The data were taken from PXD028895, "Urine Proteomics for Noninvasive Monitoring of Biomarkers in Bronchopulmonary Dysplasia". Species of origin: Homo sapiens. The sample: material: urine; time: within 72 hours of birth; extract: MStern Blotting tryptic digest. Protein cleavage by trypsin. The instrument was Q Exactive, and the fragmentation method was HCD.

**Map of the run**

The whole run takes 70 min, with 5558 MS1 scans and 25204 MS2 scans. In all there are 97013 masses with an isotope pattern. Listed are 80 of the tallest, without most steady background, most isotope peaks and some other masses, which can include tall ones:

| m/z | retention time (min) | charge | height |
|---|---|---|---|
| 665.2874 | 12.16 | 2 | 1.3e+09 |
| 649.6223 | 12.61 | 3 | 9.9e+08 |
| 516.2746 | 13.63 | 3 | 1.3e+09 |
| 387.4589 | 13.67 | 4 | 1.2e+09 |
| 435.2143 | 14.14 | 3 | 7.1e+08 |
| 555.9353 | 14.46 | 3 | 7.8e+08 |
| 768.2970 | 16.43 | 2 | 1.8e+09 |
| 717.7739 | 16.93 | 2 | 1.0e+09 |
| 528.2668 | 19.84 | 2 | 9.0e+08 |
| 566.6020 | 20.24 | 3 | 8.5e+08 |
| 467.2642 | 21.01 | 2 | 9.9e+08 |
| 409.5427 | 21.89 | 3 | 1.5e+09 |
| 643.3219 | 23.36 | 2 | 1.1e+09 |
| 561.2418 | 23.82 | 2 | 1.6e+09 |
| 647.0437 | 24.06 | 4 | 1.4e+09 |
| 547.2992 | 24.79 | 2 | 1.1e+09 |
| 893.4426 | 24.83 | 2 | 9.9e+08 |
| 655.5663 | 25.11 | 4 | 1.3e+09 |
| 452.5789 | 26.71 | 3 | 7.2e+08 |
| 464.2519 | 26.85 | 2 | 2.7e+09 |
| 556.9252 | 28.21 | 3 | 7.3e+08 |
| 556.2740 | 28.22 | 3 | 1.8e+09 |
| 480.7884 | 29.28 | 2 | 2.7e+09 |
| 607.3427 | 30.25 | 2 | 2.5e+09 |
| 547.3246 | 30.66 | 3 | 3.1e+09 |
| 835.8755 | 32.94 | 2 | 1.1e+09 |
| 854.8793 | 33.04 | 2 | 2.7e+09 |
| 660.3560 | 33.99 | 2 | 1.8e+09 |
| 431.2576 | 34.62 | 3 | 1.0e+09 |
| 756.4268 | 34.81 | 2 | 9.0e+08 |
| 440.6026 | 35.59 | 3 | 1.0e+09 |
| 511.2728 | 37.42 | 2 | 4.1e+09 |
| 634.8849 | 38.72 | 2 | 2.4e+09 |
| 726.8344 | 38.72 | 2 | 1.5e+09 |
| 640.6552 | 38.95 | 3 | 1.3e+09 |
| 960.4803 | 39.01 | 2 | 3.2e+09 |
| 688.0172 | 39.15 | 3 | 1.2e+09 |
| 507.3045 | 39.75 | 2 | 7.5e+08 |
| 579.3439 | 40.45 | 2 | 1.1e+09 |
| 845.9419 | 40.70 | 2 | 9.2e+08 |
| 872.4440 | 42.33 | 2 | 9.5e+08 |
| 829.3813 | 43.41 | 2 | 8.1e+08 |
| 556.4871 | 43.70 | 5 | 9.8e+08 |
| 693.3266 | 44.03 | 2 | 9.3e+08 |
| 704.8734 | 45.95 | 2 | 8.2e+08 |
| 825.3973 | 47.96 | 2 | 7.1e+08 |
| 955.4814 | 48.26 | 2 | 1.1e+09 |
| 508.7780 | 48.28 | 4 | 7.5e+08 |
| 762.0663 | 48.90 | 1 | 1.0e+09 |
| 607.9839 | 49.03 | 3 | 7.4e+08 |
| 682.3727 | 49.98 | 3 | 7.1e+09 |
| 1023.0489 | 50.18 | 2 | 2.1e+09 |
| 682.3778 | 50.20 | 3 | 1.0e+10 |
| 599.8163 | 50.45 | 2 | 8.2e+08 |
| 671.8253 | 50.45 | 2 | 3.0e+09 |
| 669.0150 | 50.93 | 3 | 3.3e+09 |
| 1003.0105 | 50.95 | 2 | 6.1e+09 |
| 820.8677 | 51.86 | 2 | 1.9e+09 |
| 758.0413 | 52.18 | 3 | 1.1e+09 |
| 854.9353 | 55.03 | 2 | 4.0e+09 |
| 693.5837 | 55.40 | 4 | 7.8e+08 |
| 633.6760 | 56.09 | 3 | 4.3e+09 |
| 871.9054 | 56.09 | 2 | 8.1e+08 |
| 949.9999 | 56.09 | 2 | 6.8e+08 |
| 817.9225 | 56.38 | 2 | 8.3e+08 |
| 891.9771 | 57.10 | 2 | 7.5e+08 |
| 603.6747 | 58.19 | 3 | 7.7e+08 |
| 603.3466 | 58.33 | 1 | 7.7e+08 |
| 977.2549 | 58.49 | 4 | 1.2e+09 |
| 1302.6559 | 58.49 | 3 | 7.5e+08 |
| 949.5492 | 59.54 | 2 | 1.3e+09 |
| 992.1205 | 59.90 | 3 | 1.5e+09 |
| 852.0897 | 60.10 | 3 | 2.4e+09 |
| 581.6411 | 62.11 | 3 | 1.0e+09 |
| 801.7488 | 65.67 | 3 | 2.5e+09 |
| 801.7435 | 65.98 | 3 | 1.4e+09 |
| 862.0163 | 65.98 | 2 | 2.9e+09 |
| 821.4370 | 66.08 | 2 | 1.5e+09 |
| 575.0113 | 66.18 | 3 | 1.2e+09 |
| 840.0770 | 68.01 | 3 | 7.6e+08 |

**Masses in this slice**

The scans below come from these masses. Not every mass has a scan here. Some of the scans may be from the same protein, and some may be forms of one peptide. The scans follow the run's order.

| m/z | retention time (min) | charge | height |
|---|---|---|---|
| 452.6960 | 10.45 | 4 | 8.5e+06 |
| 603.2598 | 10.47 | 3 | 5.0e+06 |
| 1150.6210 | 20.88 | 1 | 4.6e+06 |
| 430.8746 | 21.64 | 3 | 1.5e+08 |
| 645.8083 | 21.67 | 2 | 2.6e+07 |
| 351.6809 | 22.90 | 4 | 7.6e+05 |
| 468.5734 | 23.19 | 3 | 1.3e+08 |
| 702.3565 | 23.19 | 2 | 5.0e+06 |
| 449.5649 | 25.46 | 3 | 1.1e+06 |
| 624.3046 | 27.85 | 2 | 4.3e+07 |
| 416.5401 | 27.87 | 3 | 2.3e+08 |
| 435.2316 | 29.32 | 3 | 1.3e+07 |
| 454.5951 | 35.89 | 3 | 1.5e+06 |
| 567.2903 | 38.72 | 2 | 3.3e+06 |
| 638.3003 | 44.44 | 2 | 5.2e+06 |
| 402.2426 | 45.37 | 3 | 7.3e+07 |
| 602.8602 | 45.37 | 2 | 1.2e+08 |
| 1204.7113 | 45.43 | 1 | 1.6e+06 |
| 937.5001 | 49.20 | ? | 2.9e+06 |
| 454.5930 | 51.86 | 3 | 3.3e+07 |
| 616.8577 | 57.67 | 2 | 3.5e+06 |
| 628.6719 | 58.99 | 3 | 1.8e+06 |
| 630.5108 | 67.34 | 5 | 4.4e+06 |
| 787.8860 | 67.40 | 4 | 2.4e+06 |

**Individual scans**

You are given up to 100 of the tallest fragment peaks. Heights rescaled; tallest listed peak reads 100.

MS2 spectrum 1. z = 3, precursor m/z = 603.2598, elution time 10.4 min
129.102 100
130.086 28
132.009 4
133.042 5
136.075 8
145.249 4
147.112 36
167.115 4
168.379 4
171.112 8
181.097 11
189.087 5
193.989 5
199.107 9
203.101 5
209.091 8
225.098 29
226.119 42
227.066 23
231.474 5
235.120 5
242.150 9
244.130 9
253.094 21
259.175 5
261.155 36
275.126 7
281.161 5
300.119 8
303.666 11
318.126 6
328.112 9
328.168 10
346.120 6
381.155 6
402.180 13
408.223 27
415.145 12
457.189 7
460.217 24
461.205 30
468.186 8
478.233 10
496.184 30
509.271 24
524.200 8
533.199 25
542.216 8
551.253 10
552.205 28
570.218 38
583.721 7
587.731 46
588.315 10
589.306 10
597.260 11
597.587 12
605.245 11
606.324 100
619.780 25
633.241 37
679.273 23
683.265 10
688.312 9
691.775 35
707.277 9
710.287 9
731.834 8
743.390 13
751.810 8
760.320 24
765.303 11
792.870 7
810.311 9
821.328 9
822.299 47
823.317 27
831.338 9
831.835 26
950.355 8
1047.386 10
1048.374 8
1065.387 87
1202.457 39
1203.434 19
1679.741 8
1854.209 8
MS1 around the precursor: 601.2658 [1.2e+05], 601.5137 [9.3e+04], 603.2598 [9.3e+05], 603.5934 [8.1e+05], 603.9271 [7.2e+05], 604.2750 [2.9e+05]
What each peak is:
147.112 → y1 +K
261.155 → y2 +N
408.223 → y3 +F
509.271 → y4 +T
606.324 → y5 +P
303.666 → y5²⁺
743.390 → y6 +H
551.253 → y9²⁺ +DQD
619.780 → y10²⁺ +H
688.312 → y11²⁺ +H
731.834 → y12²⁺ +S
346.120 → b3 +[+27.9949]-TDT
570.218 → b5 +SH
707.277 → b6 +H
822.299 → b7 +D
950.355 → b8 +Q
1065.387 → b9 +D
533.199 → b9²⁺
1202.457 → b10 +H
831.338 → b14²⁺
129.102 → y1-H2O
130.086 → y1-NH3
244.130 → y2-NH3
588.315 → y5-H2O
589.306 → y5-NH3
227.066 → b2-H2O
328.112 → b3-H2O
415.145 → b4-H2O
552.205 → b5-H2O
1047.386 → b9-H2O
1048.374 → b9-NH3
524.200 → b9-H2O²⁺
691.775 → b12-H2O²⁺
765.303 → b13-H2O²⁺
318.126 → a3
597.260 → parent-H2O³⁺
597.587 → parent-NH3³⁺
171.112 → int PT-CO
181.097 → int PT-H2O
189.087 → int TS
199.107 → int PT
225.098 → int SH
235.120 → int HP
253.094 → int HD
275.126 → int HH
381.155 → int HDQ
460.217 → int PTFN
Leading candidate: [+27.9949]-TDTSHHDQDHPTFNK
Posterior probability: 90%
From: Alpha-1-antitrypsin (SERPINA1, P01009)

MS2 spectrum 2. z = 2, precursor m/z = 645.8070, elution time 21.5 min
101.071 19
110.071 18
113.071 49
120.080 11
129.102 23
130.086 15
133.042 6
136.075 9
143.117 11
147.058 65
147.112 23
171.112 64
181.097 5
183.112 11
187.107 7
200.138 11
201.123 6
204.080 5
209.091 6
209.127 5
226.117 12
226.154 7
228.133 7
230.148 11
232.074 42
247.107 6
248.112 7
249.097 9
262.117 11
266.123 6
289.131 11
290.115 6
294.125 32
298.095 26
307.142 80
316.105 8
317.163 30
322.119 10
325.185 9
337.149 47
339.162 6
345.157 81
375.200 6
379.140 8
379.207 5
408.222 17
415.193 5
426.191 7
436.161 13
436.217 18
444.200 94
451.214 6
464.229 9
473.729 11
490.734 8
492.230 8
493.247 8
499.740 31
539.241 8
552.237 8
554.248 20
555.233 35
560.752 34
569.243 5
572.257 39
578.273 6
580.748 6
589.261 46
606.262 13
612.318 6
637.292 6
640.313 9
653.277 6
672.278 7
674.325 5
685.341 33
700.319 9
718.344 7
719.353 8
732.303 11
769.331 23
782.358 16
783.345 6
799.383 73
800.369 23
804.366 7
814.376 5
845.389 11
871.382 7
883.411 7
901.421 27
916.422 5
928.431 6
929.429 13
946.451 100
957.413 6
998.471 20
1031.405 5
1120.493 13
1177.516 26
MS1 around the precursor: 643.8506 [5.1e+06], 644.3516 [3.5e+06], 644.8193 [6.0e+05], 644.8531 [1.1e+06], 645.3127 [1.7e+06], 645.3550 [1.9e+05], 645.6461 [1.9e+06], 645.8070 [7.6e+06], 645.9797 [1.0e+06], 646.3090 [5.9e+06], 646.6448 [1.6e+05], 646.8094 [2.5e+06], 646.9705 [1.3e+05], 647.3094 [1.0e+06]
What each peak is: none
Leading candidate: unidentified

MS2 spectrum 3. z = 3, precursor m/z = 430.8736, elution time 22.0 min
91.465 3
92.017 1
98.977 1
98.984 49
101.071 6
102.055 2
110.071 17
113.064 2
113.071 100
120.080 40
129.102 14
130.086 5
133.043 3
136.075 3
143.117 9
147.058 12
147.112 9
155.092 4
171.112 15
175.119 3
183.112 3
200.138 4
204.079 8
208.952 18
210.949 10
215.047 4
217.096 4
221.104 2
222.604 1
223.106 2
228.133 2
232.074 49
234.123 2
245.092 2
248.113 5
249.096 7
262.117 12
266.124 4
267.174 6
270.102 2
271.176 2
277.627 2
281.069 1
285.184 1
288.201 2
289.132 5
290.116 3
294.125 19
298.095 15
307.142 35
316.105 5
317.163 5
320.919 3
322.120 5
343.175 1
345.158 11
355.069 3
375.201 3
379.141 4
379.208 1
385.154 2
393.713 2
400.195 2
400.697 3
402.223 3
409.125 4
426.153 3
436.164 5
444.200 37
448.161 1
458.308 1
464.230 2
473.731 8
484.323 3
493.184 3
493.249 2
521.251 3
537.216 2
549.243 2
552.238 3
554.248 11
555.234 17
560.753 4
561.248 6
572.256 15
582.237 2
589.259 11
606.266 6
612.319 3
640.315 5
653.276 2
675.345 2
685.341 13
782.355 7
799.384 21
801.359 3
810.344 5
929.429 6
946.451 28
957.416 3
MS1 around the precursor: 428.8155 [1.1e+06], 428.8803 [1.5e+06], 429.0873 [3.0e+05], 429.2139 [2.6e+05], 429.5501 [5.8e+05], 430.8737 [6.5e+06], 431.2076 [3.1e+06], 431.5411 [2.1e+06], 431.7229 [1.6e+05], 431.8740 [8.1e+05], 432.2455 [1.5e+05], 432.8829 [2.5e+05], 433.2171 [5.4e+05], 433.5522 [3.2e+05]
What each peak is: none
Leading candidate: none found

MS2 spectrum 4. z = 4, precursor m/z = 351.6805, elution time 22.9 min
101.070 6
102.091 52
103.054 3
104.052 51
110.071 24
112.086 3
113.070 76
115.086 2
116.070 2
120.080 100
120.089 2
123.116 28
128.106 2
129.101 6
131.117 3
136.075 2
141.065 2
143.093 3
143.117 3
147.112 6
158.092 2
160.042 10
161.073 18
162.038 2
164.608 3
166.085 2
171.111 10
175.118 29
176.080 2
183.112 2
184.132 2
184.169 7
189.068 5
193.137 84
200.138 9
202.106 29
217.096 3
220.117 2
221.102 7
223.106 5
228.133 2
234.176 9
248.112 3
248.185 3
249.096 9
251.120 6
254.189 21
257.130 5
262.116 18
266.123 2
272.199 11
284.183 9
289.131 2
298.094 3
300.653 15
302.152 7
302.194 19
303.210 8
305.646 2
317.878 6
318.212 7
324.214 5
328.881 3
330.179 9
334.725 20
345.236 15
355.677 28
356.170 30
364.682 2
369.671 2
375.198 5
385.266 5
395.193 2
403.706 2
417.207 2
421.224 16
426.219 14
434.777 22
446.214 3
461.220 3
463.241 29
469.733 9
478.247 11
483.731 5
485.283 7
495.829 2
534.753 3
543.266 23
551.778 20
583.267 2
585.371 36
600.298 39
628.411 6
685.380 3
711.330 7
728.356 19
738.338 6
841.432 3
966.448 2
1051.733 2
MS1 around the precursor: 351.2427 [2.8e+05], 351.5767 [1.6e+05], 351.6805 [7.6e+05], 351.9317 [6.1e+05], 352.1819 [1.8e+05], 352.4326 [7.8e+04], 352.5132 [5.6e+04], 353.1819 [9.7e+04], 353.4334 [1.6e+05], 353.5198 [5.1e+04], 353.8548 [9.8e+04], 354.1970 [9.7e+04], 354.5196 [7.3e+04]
What each peak is:
147.112 → y1 +K
303.210 → y2 +K[+27.9949]
463.241 → y3 +C[+57.0215]
600.298 → y4 +H
300.653 → y4²⁺
728.356 → y5 +Q
364.682 → y5²⁺
841.432 → y6 +I
421.224 → y6²⁺
478.247 → y7²⁺ +N
551.778 → y8²⁺ +F
171.111 → b2 +LG
302.152 → b3 +M
446.214 → y3-NH3
583.267 → y4-NH3
711.330 → y5-NH3
356.170 → y5-NH3²⁺
469.733 → y7-NH3²⁺
543.266 → y8-NH3²⁺
143.117 → a2
101.070 → Imm-Q
104.052 → Imm-M
110.071 → Imm-H
120.080 → Imm-F
Leading candidate: LGMFNIQHC[+57.0215]K[+27.9949]K
Posterior probability: 90%
From: Alpha-1-antitrypsin (SERPINA1, P01009)

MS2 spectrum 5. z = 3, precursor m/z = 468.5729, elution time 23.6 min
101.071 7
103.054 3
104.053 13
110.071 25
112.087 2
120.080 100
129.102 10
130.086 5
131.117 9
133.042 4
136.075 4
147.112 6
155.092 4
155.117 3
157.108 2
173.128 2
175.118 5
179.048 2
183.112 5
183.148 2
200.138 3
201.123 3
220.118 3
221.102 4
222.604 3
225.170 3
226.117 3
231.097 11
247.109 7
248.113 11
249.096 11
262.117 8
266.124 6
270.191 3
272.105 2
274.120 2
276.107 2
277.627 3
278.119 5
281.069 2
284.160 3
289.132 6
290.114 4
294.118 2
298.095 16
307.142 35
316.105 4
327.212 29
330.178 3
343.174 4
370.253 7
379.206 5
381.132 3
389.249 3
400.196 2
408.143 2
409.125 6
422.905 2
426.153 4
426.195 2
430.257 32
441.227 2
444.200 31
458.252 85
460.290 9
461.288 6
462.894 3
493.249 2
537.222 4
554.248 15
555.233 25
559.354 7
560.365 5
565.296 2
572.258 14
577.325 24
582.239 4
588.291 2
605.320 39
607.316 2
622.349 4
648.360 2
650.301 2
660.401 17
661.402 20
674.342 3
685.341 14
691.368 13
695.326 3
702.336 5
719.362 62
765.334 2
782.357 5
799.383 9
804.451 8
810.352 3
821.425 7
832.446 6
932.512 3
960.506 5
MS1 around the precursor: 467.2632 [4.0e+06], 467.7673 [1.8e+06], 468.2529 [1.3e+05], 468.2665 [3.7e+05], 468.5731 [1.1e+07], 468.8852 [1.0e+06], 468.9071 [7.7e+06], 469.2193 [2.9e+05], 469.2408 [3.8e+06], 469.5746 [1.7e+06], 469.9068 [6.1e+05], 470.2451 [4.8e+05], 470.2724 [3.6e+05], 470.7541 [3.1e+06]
What each peak is:
147.112 → y1 +K
307.142 → y2 +C[+57.0215]
444.200 → y3 +H
222.604 → y3²⁺
572.258 → y4 +Q
685.341 → y5 +I
343.174 → y5²⁺
799.383 → y6 +N
400.196 → y6²⁺
270.191 → b2 +RL
327.212 → b3 +G
458.252 → b4 +M
605.320 → b5 +F
719.362 → b6 +N
832.446 → b7 +I
960.506 → b8 +Q
129.102 → y1-H2O
130.086 → y1-NH3
289.132 → y2-H2O
290.114 → y2-NH3
554.248 → y4-H2O
555.233 → y4-NH3
278.119 → y4-NH3²⁺
782.357 → y6-NH3
441.227 → b4-NH3
588.291 → b5-NH3
702.336 → b6-NH3
430.257 → a4
577.325 → a5
691.368 → a6
804.451 → a7
932.512 → a8
462.894 → parent-NH3³⁺
262.117 → int FN
266.124 → int QH
298.095 → int HC[+57.0215]
379.206 → int IQH
426.153 → int QHC[+57.0215]
493.249 → int NIQH
101.071 → Imm-Q
104.053 → Imm-M
110.071 → Imm-H
112.087 → Imm-R-NH3
120.080 → Imm-F
133.042 → Imm-C(cam)
Leading candidate: RLGMFNIQHC[+57.0215]K
Posterior probability: 99%
From: Alpha-1-antitrypsin (SERPINA1, P01009)

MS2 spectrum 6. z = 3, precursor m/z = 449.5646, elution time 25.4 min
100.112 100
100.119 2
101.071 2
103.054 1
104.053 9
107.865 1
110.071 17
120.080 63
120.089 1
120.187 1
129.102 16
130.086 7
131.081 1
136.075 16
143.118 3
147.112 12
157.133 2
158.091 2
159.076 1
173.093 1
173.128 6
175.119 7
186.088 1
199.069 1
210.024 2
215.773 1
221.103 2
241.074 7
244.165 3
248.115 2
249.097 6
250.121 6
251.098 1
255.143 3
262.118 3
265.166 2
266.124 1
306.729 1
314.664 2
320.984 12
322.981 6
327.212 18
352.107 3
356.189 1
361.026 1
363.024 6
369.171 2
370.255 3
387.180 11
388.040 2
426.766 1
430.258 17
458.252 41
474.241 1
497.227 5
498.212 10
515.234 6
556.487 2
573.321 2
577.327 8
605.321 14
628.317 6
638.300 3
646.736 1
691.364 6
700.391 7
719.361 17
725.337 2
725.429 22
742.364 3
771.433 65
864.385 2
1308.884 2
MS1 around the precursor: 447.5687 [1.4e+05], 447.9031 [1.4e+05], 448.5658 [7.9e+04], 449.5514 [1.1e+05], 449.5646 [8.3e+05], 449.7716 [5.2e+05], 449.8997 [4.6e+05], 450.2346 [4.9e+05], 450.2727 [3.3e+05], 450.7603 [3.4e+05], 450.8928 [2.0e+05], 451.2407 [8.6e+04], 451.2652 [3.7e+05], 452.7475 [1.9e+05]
Compared with scan 5, this peptide measures about 57.02 Da lighter. Recurring here: scan 5's b3, b4, b5, b6 and y1. Shifted by that mass, divided by the ion's charge: that scan's y2 to 250.121, y3 to 387.180, y4 to 515.234, y5 to 628.317, y5²⁺ to 314.664.
What each peak is:
147.112 → y1 +K
250.121 → y2 +C
387.180 → y3 +H
515.234 → y4 +Q
628.317 → y5 +I
314.664 → y5²⁺
742.364 → y6 +N
327.212 → b3 +RLG
458.252 → b4 +M
605.321 → b5 +F
719.361 → b6 +N
129.102 → y1-H2O
130.086 → y1-NH3
369.171 → y3-H2O
497.227 → y4-H2O
498.212 → y4-NH3
725.337 → y6-NH3
430.258 → a4
577.327 → a5
691.364 → a6
356.189 → int NIQ
101.071 → Imm-Q
104.053 → Imm-M
110.071 → Imm-H
120.080 → Imm-F
Leading candidate: RLGMFNIQHCK
Posterior probability: 99%
From: Alpha-1-antitrypsin (SERPINA1, P01009)

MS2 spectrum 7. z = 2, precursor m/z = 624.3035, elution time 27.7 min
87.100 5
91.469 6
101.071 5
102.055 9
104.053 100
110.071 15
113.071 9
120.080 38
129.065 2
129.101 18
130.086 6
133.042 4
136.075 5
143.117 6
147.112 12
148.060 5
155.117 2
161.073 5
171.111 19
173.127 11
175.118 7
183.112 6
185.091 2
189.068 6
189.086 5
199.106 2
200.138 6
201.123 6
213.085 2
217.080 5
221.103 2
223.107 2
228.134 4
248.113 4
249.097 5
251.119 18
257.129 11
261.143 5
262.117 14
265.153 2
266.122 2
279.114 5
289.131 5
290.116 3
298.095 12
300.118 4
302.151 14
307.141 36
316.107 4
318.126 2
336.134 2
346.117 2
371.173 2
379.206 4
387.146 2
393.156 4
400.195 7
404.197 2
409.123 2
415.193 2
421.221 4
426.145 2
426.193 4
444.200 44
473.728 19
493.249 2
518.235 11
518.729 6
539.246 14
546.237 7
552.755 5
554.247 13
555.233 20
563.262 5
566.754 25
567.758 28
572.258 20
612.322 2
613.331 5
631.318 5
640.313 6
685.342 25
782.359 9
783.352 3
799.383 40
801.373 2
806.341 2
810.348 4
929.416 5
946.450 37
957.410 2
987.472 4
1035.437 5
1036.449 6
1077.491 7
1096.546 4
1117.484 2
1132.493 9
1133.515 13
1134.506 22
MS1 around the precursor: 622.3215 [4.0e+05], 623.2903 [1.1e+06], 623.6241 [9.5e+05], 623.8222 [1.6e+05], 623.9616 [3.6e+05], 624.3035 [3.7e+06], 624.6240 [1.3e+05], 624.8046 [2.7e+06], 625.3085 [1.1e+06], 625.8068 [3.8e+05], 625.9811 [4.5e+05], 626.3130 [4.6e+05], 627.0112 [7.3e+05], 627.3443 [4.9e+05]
Against scan 5, the neutral mass is about 156.10 Da lighter. Recurring here: scan 5's y1, y2, y3, y4, y5, y6 and y6²⁺. Moved by the same mass: scan 5's b3 to 171.111 (b2 here), b4 to 302.151 (b3 here), b6 to 563.262 (b5 here).
What each peak is:
147.112 → y1 +K
307.141 → y2 +C[+57.0215]
444.200 → y3 +H
572.258 → y4 +Q
685.342 → y5 +I
799.383 → y6 +N
400.195 → y6²⁺
946.450 → y7 +F
473.728 → y7²⁺
1077.491 → y8 +M
539.246 → y8²⁺
1134.506 → y9 +G
567.758 → y9²⁺
171.111 → b2 +LG
302.151 → b3 +M
563.262 → b5 +FN
129.101 → y1-H2O
130.086 → y1-NH3
289.131 → y2-H2O
290.116 → y2-NH3
554.247 → y4-H2O
555.233 → y4-NH3
782.359 → y6-NH3
929.416 → y7-NH3
1117.484 → y9-NH3
546.237 → b5-NH3
143.117 → a2
161.073 → int GM-CO
189.068 → int GM
200.138 → int NI-CO
228.134 → int NI
251.119 → int MF-CO
262.117 → int FN
266.122 → int QH
279.114 → int MF
298.095 → int HC[+57.0215]
336.134 → int GMF
379.206 → int IQH
393.156 → int MFN
493.249 → int NIQH
101.071 → Imm-Q
104.053 → Imm-M
110.071 → Imm-H
120.080 → Imm-F
133.042 → Imm-C(cam)
Leading candidate: LGMFNIQHC[+57.0215]K
Posterior probability: 99%
From: Alpha-1-antitrypsin (SERPINA1, P01009)

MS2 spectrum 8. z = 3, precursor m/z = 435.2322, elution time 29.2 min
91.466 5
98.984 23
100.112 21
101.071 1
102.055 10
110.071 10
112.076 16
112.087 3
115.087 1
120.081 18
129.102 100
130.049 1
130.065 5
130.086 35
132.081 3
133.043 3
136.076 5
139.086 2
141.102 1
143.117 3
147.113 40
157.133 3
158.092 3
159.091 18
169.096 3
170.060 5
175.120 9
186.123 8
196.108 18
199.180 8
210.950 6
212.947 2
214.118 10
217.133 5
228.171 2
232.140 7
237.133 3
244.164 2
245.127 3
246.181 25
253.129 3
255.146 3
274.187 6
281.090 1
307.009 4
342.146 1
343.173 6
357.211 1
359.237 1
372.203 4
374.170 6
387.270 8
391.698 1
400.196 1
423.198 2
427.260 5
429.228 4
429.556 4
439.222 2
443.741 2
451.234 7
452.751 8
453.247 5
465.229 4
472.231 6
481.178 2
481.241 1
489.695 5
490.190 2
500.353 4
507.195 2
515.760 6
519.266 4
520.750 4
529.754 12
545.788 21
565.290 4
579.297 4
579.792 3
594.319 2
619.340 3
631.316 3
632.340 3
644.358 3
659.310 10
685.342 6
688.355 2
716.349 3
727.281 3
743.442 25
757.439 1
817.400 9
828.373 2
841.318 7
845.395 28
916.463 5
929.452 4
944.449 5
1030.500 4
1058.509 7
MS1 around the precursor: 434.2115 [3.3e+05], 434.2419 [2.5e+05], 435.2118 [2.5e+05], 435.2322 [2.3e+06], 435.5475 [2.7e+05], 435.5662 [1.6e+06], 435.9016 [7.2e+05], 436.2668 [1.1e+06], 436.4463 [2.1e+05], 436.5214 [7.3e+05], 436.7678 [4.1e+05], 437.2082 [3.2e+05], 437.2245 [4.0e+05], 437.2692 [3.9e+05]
What each peak is:
147.113 → y1 +K
246.181 → y2 +V
619.340 → y5 +PFE
452.751 → y7²⁺ +ER
545.788 → y8²⁺ +W
214.118 → b2 +[+27.9949]-GK
400.196 → b3 +W
685.342 → b5 +ER
343.173 → b5²⁺
391.698 → b6²⁺ +P
929.452 → b7 +F
465.229 → b7²⁺
1058.509 → b8 +E
529.754 → b8²⁺
579.297 → b9²⁺ +V
129.102 → y1-H2O
130.086 → y1-NH3
228.171 → y2-H2O
357.211 → y3-H2O
757.439 → y6-H2O
443.741 → y7-H2O²⁺
196.108 → b2-H2O
520.750 → b8-H2O²⁺
186.123 → a2
372.203 → a3
1030.500 → a8
429.228 → parent-H2O³⁺
429.556 → parent-NH3³⁺
374.170 → int PFE
472.231 → int WER
102.055 → Imm-E
112.087 → Imm-R-NH3
120.081 → Imm-F
159.091 → Imm-W
Leading candidate: [+27.9949]-GKWERPFEVK
Posterior probability: 90%
From: Alpha-1-antitrypsin (SERPINA1, P01009)

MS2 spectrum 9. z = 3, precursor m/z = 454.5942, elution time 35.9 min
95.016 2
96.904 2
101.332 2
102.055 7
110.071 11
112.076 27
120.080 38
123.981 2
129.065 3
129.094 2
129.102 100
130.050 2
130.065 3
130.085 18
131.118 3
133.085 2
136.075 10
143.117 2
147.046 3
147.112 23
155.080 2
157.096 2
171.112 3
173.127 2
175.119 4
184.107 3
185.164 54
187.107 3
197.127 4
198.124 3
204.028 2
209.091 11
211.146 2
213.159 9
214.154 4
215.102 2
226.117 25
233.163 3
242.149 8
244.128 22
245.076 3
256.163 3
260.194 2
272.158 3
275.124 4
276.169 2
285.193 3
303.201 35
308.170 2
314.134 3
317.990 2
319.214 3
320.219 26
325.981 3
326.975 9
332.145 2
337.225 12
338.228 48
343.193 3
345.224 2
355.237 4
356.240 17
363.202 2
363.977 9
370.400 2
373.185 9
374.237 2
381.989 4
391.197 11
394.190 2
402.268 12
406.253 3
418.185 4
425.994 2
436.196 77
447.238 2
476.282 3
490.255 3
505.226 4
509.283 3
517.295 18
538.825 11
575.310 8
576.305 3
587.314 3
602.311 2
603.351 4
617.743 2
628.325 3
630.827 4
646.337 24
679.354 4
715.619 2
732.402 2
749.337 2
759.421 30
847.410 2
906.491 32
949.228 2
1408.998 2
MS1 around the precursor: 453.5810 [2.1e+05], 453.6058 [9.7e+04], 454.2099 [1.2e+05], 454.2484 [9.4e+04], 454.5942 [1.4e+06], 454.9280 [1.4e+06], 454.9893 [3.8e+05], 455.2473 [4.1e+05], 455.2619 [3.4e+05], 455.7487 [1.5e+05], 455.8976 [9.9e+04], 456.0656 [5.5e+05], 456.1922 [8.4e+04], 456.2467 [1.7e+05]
What each peak is:
147.112 → y1 +K
303.201 → y2 +K[+27.9949]
402.268 → y3 +V
517.295 → y4 +D
646.337 → y5 +E
759.421 → y6 +L
906.491 → y7 +F
575.310 → y9²⁺ +DK
213.159 → b2 +LV
603.351 → b5 +DKF
129.102 → y1-H2O
130.085 → y1-NH3
285.193 → y2-H2O
628.325 → y5-H2O
509.283 → y8-NH3²⁺
185.164 → a2
343.193 → int VDK
391.197 → int DKF
505.226 → int FLED
102.055 → Imm-E
120.080 → Imm-F
Leading candidate: LVDKFLEDVK[+27.9949]K
Posterior probability: 90%
From: Alpha-1-antitrypsin (SERPINA1, P01009)

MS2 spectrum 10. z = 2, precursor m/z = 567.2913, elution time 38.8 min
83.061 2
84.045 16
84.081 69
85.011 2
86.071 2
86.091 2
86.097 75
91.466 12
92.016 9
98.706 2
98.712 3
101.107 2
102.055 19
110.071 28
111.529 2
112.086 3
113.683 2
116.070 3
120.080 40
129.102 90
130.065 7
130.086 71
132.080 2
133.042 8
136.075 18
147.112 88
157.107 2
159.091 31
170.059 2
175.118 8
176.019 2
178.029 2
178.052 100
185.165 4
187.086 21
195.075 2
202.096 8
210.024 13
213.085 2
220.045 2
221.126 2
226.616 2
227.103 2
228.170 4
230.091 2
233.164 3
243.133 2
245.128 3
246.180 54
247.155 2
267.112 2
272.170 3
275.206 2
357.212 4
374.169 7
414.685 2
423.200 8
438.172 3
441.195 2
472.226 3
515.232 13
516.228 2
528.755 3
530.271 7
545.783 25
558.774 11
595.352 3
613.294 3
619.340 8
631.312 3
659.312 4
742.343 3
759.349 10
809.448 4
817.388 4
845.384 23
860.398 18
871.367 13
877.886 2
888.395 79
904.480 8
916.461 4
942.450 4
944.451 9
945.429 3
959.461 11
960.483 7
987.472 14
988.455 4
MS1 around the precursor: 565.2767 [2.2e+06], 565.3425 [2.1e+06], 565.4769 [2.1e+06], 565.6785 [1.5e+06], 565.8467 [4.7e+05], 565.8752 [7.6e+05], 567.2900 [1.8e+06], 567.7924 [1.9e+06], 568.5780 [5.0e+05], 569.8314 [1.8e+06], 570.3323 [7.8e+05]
Compared with scan 8, this peptide measures about 170.11 Da lighter. The peaks in common include that scan's y1, y2 and y5. Moved by the same mass: scan 8's b3 to 230.091 (b1 here), b5 to 515.232 (b3 here), b7 to 759.349 (b5 here), b8 to 888.395 (b6 here).
What each peak is:
147.112 → y1 +K
246.180 → y2 +V
619.340 → y5 +PFE
904.480 → y7 +ER
230.091 → b1 +[+43.0058]-W
515.232 → b3 +ER
759.349 → b5 +PF
888.395 → b6 +E
987.472 → b7 +V
129.102 → y1-H2O
130.086 → y1-NH3
228.170 → y2-H2O
357.212 → y3-H2O
871.367 → b6-NH3
202.096 → a1
860.398 → a6
558.774 → parent-NH3²⁺
374.169 → int PFE
530.271 → int ERPF
84.045 → Imm-E-H2O
84.081 → Imm-K-NH3
101.107 → Imm-K
102.055 → Imm-E
112.086 → Imm-R-NH3
120.080 → Imm-F
159.091 → Imm-W
Leading candidate: [+43.0058]-WERPFEVK
Posterior probability: 90%
From: Alpha-1-antitrypsin (SERPINA1, P01009)

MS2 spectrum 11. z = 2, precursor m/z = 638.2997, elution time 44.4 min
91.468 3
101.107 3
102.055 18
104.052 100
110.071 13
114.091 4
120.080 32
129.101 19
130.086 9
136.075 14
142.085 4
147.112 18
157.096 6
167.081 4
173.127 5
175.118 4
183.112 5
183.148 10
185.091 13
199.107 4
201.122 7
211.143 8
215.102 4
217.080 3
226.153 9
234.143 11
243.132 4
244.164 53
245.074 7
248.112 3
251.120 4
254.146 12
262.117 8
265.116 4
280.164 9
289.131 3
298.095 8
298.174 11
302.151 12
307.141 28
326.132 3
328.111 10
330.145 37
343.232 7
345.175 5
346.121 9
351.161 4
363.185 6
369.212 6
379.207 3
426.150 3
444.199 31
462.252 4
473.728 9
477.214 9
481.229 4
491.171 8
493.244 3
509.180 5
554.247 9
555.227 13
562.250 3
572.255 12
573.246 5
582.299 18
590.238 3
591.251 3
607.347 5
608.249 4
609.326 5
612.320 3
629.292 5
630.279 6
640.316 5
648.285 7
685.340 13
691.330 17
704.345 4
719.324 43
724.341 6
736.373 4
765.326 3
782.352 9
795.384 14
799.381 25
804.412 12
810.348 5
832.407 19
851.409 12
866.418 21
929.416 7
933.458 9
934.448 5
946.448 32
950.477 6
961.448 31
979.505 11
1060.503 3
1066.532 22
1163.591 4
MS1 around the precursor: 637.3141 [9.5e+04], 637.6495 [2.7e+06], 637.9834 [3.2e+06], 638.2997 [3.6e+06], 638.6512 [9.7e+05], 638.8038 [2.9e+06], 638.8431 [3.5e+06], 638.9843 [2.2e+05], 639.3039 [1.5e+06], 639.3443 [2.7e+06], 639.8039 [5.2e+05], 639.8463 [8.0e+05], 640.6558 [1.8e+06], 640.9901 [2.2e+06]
Against scan 7, the neutral mass is about 27.99 Da heavier. Shared peaks include scan 7's y1, y2, y3, y4, y5, y6, y7 and y7²⁺. Shifted by that mass: that scan's b2 to 199.107, b3 to 330.145, b5 to 591.251.
What each peak is:
147.112 → y1 +K
307.141 → y2 +C[+57.0215]
444.199 → y3 +H
572.255 → y4 +Q
685.340 → y5 +I
799.381 → y6 +N
946.448 → y7 +F
473.728 → y7²⁺
142.085 → b1 +[+27.9949]-L
199.107 → b2 +G
330.145 → b3 +M
477.214 → b4 +F
591.251 → b5 +N
129.101 → y1-H2O
130.086 → y1-NH3
289.131 → y2-H2O
554.247 → y4-H2O
555.227 → y4-NH3
782.352 → y6-NH3
929.416 → y7-NH3
573.246 → b5-H2O
114.091 → a1
302.151 → a3
629.292 → parent-H2O²⁺
262.117 → int FN
298.095 → int HC[+57.0215]
379.207 → int IQH
426.150 → int QHC[+57.0215]
493.244 → int NIQH
101.107 → Imm-K
104.052 → Imm-M
110.071 → Imm-H
120.080 → Imm-F
Leading candidate: [+27.9949]-LGMFNIQHC[+57.0215]K
Posterior probability: 90%
From: Alpha-1-antitrypsin (SERPINA1, P01009)

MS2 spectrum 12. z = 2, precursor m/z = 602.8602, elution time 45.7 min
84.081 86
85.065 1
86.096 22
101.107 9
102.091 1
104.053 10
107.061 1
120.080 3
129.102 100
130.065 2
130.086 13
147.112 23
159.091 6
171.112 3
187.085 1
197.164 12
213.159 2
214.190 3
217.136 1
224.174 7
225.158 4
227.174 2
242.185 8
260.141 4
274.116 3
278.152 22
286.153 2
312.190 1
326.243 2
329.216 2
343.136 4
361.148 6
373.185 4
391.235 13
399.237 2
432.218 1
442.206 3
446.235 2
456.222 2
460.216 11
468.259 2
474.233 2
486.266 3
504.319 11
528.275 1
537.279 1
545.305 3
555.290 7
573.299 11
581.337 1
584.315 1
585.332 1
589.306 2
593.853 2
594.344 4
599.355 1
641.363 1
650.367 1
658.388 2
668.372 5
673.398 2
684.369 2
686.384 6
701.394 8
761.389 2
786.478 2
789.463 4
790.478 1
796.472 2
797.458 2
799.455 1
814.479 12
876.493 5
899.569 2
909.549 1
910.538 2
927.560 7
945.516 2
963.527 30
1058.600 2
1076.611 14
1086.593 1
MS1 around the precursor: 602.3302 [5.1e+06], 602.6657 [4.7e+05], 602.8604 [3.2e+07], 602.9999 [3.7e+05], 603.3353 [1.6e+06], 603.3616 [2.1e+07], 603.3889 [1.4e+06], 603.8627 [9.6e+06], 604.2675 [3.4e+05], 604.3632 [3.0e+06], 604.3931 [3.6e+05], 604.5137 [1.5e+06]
What each peak is:
147.112 → y1 +K
278.152 → y2 +M
391.235 → y3 +L
504.319 → y4 +L
789.463 → y6 +WV
876.493 → y7 +S
963.527 → y8 +S
1076.611 → y9 +L
242.185 → b2 +KL
329.216 → b3 +S
701.394 → b6 +SWV
814.479 → b7 +L
927.560 → b8 +L
1058.600 → b9 +M
129.102 → y1-H2O
130.086 → y1-NH3
260.141 → y2-H2O
945.516 → y8-H2O
224.174 → b2-H2O
225.158 → b2-NH3
312.190 → b3-NH3
584.315 → b5-H2O
684.369 → b6-NH3
796.472 → b7-H2O
797.458 → b7-NH3
909.549 → b8-H2O
910.538 → b8-NH3
101.107 → a1
214.190 → a2
673.398 → a6
786.478 → a7
899.569 → a8
593.853 → parent-H2O²⁺
594.344 → parent-NH3²⁺
213.159 → int VL
227.174 → int LL
274.116 → int SW
286.153 → int WV
326.243 → int VLL
343.136 → int SSW-H2O
361.148 → int SSW
373.185 → int SWV
399.237 → int WVL
460.216 → int SSWV
474.233 → int LSSW
486.266 → int SWVL
84.081 → Imm-K-NH3
86.096 → Imm-L/I
104.053 → Imm-M
159.091 → Imm-W
Leading candidate: KLSSWVLLMK
Posterior probability: 99%
From: Alpha-1-antitrypsin (SERPINA1, P01009)

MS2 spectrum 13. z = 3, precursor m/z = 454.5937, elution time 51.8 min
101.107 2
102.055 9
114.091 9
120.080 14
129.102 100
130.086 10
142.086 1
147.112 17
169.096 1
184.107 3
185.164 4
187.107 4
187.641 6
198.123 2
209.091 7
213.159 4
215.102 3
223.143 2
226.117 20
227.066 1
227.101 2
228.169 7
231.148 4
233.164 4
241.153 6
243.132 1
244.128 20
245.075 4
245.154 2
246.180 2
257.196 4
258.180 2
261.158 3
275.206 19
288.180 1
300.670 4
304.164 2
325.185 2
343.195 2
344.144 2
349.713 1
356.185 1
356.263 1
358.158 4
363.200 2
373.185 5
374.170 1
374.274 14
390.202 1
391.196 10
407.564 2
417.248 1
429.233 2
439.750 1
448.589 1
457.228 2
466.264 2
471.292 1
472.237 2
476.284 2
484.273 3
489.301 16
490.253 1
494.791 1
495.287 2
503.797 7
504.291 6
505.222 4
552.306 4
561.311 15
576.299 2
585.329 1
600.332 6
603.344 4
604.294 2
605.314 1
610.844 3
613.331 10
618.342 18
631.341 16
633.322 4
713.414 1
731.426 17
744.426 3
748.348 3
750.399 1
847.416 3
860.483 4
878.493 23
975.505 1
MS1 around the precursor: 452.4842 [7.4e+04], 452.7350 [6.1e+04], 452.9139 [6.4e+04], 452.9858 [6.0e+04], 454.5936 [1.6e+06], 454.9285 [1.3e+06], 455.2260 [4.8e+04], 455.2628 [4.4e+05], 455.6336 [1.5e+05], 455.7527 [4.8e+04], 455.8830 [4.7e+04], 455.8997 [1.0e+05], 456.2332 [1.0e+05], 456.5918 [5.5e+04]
What each peak is:
147.112 → y1 +K
275.206 → y2 +K
374.274 → y3 +V
187.641 → y3²⁺
489.301 → y4 +D
245.154 → y4²⁺
618.342 → y5 +E
731.426 → y6 +L
878.493 → y7 +F
439.750 → y7²⁺
503.797 → y8²⁺ +K
561.311 → y9²⁺ +D
610.844 → y10²⁺ +V
407.564 → y10³⁺
142.086 → b1 +[+27.9949]-L
241.153 → b2 +V
484.273 → b4 +DK
631.341 → b5 +F
744.426 → b6 +L
129.102 → y1-H2O
130.086 → y1-NH3
257.196 → y2-H2O
258.180 → y2-NH3
356.263 → y3-H2O
471.292 → y4-H2O
600.332 → y5-H2O
300.670 → y5-H2O²⁺
713.414 → y6-H2O
860.483 → y7-H2O
494.791 → y8-H2O²⁺
495.287 → y8-NH3²⁺
552.306 → y9-H2O²⁺
223.143 → b2-H2O
466.264 → b4-H2O
613.331 → b5-H2O
114.091 → a1
213.159 → a2
603.344 → a5
448.589 → parent-H2O³⁺
187.107 → int VD-CO
215.102 → int VD
227.066 → int ED-H2O
228.169 → int VK
233.164 → int FL-CO
243.132 → int LE
244.128 → int DK
245.075 → int ED
261.158 → int FL
343.195 → int VDK
344.144 → int EDV
358.158 → int LED
390.202 → int FLE
391.196 → int DKF
457.228 → int LEDV
472.237 → int EDVK
101.107 → Imm-K
102.055 → Imm-E
120.080 → Imm-F
Leading candidate: [+27.9949]-LVDKFLEDVKK
Posterior probability: 90%
From: Alpha-1-antitrypsin (SERPINA1, P01009)

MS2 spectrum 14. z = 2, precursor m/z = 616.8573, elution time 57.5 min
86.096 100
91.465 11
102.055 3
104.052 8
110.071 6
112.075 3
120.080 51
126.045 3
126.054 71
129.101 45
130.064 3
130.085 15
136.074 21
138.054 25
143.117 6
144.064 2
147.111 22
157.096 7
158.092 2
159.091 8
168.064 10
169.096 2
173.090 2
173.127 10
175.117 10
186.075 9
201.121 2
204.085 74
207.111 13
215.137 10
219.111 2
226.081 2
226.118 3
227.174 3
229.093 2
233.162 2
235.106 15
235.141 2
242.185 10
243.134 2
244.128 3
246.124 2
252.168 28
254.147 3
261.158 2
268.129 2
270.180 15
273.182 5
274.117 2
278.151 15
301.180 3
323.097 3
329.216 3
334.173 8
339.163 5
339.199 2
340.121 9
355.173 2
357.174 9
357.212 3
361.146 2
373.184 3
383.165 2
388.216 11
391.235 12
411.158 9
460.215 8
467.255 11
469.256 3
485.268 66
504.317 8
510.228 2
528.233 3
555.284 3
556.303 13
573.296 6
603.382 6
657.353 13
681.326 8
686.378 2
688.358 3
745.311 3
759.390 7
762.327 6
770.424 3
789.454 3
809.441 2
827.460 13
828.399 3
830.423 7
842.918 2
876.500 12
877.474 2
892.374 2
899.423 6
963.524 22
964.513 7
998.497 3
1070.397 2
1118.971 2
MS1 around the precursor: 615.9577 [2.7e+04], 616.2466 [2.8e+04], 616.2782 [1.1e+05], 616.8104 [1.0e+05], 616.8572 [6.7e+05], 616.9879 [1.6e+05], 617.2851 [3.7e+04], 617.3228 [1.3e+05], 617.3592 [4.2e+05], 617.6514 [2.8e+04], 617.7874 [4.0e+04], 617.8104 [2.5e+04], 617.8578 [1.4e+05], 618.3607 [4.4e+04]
What each peak is:
147.111 → y1 +K
278.151 → y2 +M
391.235 → y3 +L
504.317 → y4 +L
603.382 → y5 +V
789.454 → y6 +W
876.500 → y7 +S
963.524 → y8 +S
157.096 → b1 +[+27.9949]-K
270.180 → b2 +L
357.212 → b3 +S
130.085 → y1-NH3
252.168 → b2-H2O
339.199 → b3-H2O
129.101 → a1
242.185 → a2
329.216 → a3
355.173 → int SWV-H2O
361.146 → int SSW
373.184 → int SWV
460.215 → int SSWV
86.096 → Imm-L/I
104.052 → Imm-M
159.091 → Imm-W
Leading candidate: [+27.9949]-KLSSWVLLMK
Posterior probability: 50%
Other contenders: K[+27.9949]LSSWVLLMK - 40%
The peaks do not settle the modification site.
From: Alpha-1-antitrypsin (SERPINA1, P01009)

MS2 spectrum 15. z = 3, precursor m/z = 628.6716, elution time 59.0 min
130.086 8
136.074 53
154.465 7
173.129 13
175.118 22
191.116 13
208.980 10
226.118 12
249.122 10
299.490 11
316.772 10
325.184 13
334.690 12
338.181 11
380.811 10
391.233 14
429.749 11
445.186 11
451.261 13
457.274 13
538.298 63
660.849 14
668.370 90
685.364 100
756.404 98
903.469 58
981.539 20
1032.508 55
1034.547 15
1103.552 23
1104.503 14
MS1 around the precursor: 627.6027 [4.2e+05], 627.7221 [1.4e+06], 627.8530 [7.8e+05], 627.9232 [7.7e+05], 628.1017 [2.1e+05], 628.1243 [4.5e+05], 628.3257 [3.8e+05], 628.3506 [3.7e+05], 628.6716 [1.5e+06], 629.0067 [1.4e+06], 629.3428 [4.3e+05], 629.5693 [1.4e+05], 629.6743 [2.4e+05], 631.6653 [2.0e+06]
What each peak is:
175.118 → y1 +R
338.181 → y2 +Y
451.261 → y3 +L
538.298 → y4 +S
685.364 → y5 +F
756.404 → y6 +A
903.469 → y7 +F
1032.508 → y8 +E
1103.552 → y9 +A
457.274 → b4
668.370 → b6 +PN
334.690 → b6²⁺
391.233 → b7²⁺ +L
981.539 → b9 +AE
226.118 → b2-NH3
325.184 → int PNL
136.074 → Imm-Y
Leading candidate: NKITPNLAEFAFSLYR
Posterior probability: 99%
From: Alpha-1-antitrypsin (SERPINA1, P01009)

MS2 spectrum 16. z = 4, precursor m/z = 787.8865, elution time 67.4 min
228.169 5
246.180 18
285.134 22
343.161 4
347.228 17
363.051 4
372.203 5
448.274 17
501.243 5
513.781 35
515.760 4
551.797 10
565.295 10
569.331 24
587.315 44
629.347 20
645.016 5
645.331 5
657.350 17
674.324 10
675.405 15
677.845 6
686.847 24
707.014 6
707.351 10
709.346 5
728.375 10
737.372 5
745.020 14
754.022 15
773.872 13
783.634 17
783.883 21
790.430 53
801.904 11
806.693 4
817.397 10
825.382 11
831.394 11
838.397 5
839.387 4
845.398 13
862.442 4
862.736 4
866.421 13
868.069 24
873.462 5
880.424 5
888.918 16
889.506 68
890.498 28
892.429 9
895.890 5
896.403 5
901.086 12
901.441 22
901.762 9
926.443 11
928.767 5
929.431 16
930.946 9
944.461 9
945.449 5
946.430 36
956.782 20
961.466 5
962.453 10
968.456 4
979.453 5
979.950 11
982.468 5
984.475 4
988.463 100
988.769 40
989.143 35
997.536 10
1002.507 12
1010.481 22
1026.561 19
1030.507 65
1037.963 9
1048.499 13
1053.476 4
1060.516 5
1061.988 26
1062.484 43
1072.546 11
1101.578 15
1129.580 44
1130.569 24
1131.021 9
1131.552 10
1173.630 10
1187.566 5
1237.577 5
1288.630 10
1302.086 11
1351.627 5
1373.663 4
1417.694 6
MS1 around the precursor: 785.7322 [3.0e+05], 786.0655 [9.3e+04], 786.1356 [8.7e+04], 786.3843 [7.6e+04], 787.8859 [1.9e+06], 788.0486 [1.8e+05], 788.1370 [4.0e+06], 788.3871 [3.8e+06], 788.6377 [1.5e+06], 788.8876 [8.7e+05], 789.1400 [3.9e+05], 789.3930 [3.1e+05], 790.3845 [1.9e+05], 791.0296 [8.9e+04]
What each peak is:
246.180 → y2 +VK
347.228 → y3 +T
448.274 → y4 +T
675.405 → y6 +QV
790.430 → y7 +D
889.506 → y8 +V
1026.561 → y9 +H
513.781 → y9²⁺
1173.630 → y10 +F
587.315 → y10²⁺
1288.630 → y11 +D
1417.694 → y12 +E
709.346 → y12²⁺
773.872 → y13²⁺ +E
838.397 → y14²⁺ +E
888.918 → y15²⁺ +T
946.430 → y16²⁺ +D
1010.481 → y17²⁺ +K
707.014 → y18³⁺ +V
831.394 → y21³⁺ +PFE
926.443 → y23³⁺ +ER
372.203 → b3 +GKW
501.243 → b4 +E
657.350 → b5 +R
1030.507 → b8 +PFE
515.760 → b8²⁺
1129.580 → b9 +V
565.295 → b9²⁺
629.347 → b10²⁺ +K
686.847 → b11²⁺ +D
737.372 → b12²⁺ +T
801.904 → b13²⁺ +E
866.421 → b14²⁺ +E
930.946 → b15²⁺ +E
988.463 → b16²⁺ +D
1061.988 → b17²⁺ +F
754.022 → b18³⁺ +H
1237.577 → b20²⁺ +VD
825.382 → b20³⁺
868.069 → b21³⁺ +Q
901.086 → b22³⁺ +V
968.456 → b24³⁺ +TT
228.169 → y2-H2O
677.845 → b11-H2O²⁺
728.375 → b12-H2O²⁺
979.453 → b16-H2O²⁺
979.950 → b16-NH3²⁺
1053.476 → b17-NH3²⁺
1101.578 → a9
783.634 → parent-NH3⁴⁺
285.134 → int FH
343.161 → int VDQ
707.351 → y18³⁺ M+1
783.883 → parent-NH3⁴⁺ M+1
1062.484 → b17²⁺ M+1
Leading candidate: GKWERPFEVKDTEEEDFHVDQVTTVK
Posterior probability: 99%
From: Alpha-1-antitrypsin (SERPINA1, P01009)

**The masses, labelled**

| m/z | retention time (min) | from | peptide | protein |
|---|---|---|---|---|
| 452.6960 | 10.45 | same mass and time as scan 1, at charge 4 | [+27.9949]-TDTSHHDQDHPTFNK | SERPINA1 |
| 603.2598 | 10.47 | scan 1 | [+27.9949]-TDTSHHDQDHPTFNK | SERPINA1 |
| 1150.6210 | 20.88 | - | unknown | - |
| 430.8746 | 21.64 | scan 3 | unknown | - |
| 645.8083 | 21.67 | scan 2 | unknown | - |
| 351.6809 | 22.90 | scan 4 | LGMFNIQHC[+57.0215]K[+27.9949]K | SERPINA1 |
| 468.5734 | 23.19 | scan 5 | RLGMFNIQHC[+57.0215]K | SERPINA1 |
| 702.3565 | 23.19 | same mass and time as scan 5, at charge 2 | RLGMFNIQHC[+57.0215]K | SERPINA1 |
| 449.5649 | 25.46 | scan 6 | RLGMFNIQHCK | SERPINA1 |
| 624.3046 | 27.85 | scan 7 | LGMFNIQHC[+57.0215]K | SERPINA1 |
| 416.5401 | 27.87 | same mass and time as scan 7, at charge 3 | LGMFNIQHC[+57.0215]K | SERPINA1 |
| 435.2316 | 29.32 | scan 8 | [+27.9949]-GKWERPFEVK | SERPINA1 |
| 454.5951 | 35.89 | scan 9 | LVDKFLEDVK[+27.9949]K | SERPINA1 |
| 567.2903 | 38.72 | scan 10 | [+43.0058]-WERPFEVK | SERPINA1 |
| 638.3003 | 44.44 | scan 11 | [+27.9949]-LGMFNIQHC[+57.0215]K | SERPINA1 |
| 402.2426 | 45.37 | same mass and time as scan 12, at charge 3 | KLSSWVLLMK | SERPINA1 |
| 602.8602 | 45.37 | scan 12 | KLSSWVLLMK | SERPINA1 |
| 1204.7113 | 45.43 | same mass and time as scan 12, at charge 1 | KLSSWVLLMK | SERPINA1 |
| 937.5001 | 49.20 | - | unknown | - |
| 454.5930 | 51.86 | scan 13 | [+27.9949]-LVDKFLEDVKK | SERPINA1 |
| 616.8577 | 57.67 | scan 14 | [+27.9949]-KLSSWVLLMK (site uncertain) | SERPINA1 |
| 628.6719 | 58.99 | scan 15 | NKITPNLAEFAFSLYR | SERPINA1 |
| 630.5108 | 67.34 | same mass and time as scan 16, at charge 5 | GKWERPFEVKDTEEEDFHVDQVTTVK | SERPINA1 |
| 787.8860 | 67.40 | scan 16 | GKWERPFEVKDTEEEDFHVDQVTTVK | SERPINA1 |

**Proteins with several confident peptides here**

- Scans 1, 4, 5, 6, 7, 8, 9, 10, 11, 12, 13, 14, 15 and 16: 10 peptides of Alpha-1-antitrypsin (SERPINA1, P01009). These scans cover residues 35-63, 150-160, 216-241 and 247-267 of its 418 residues.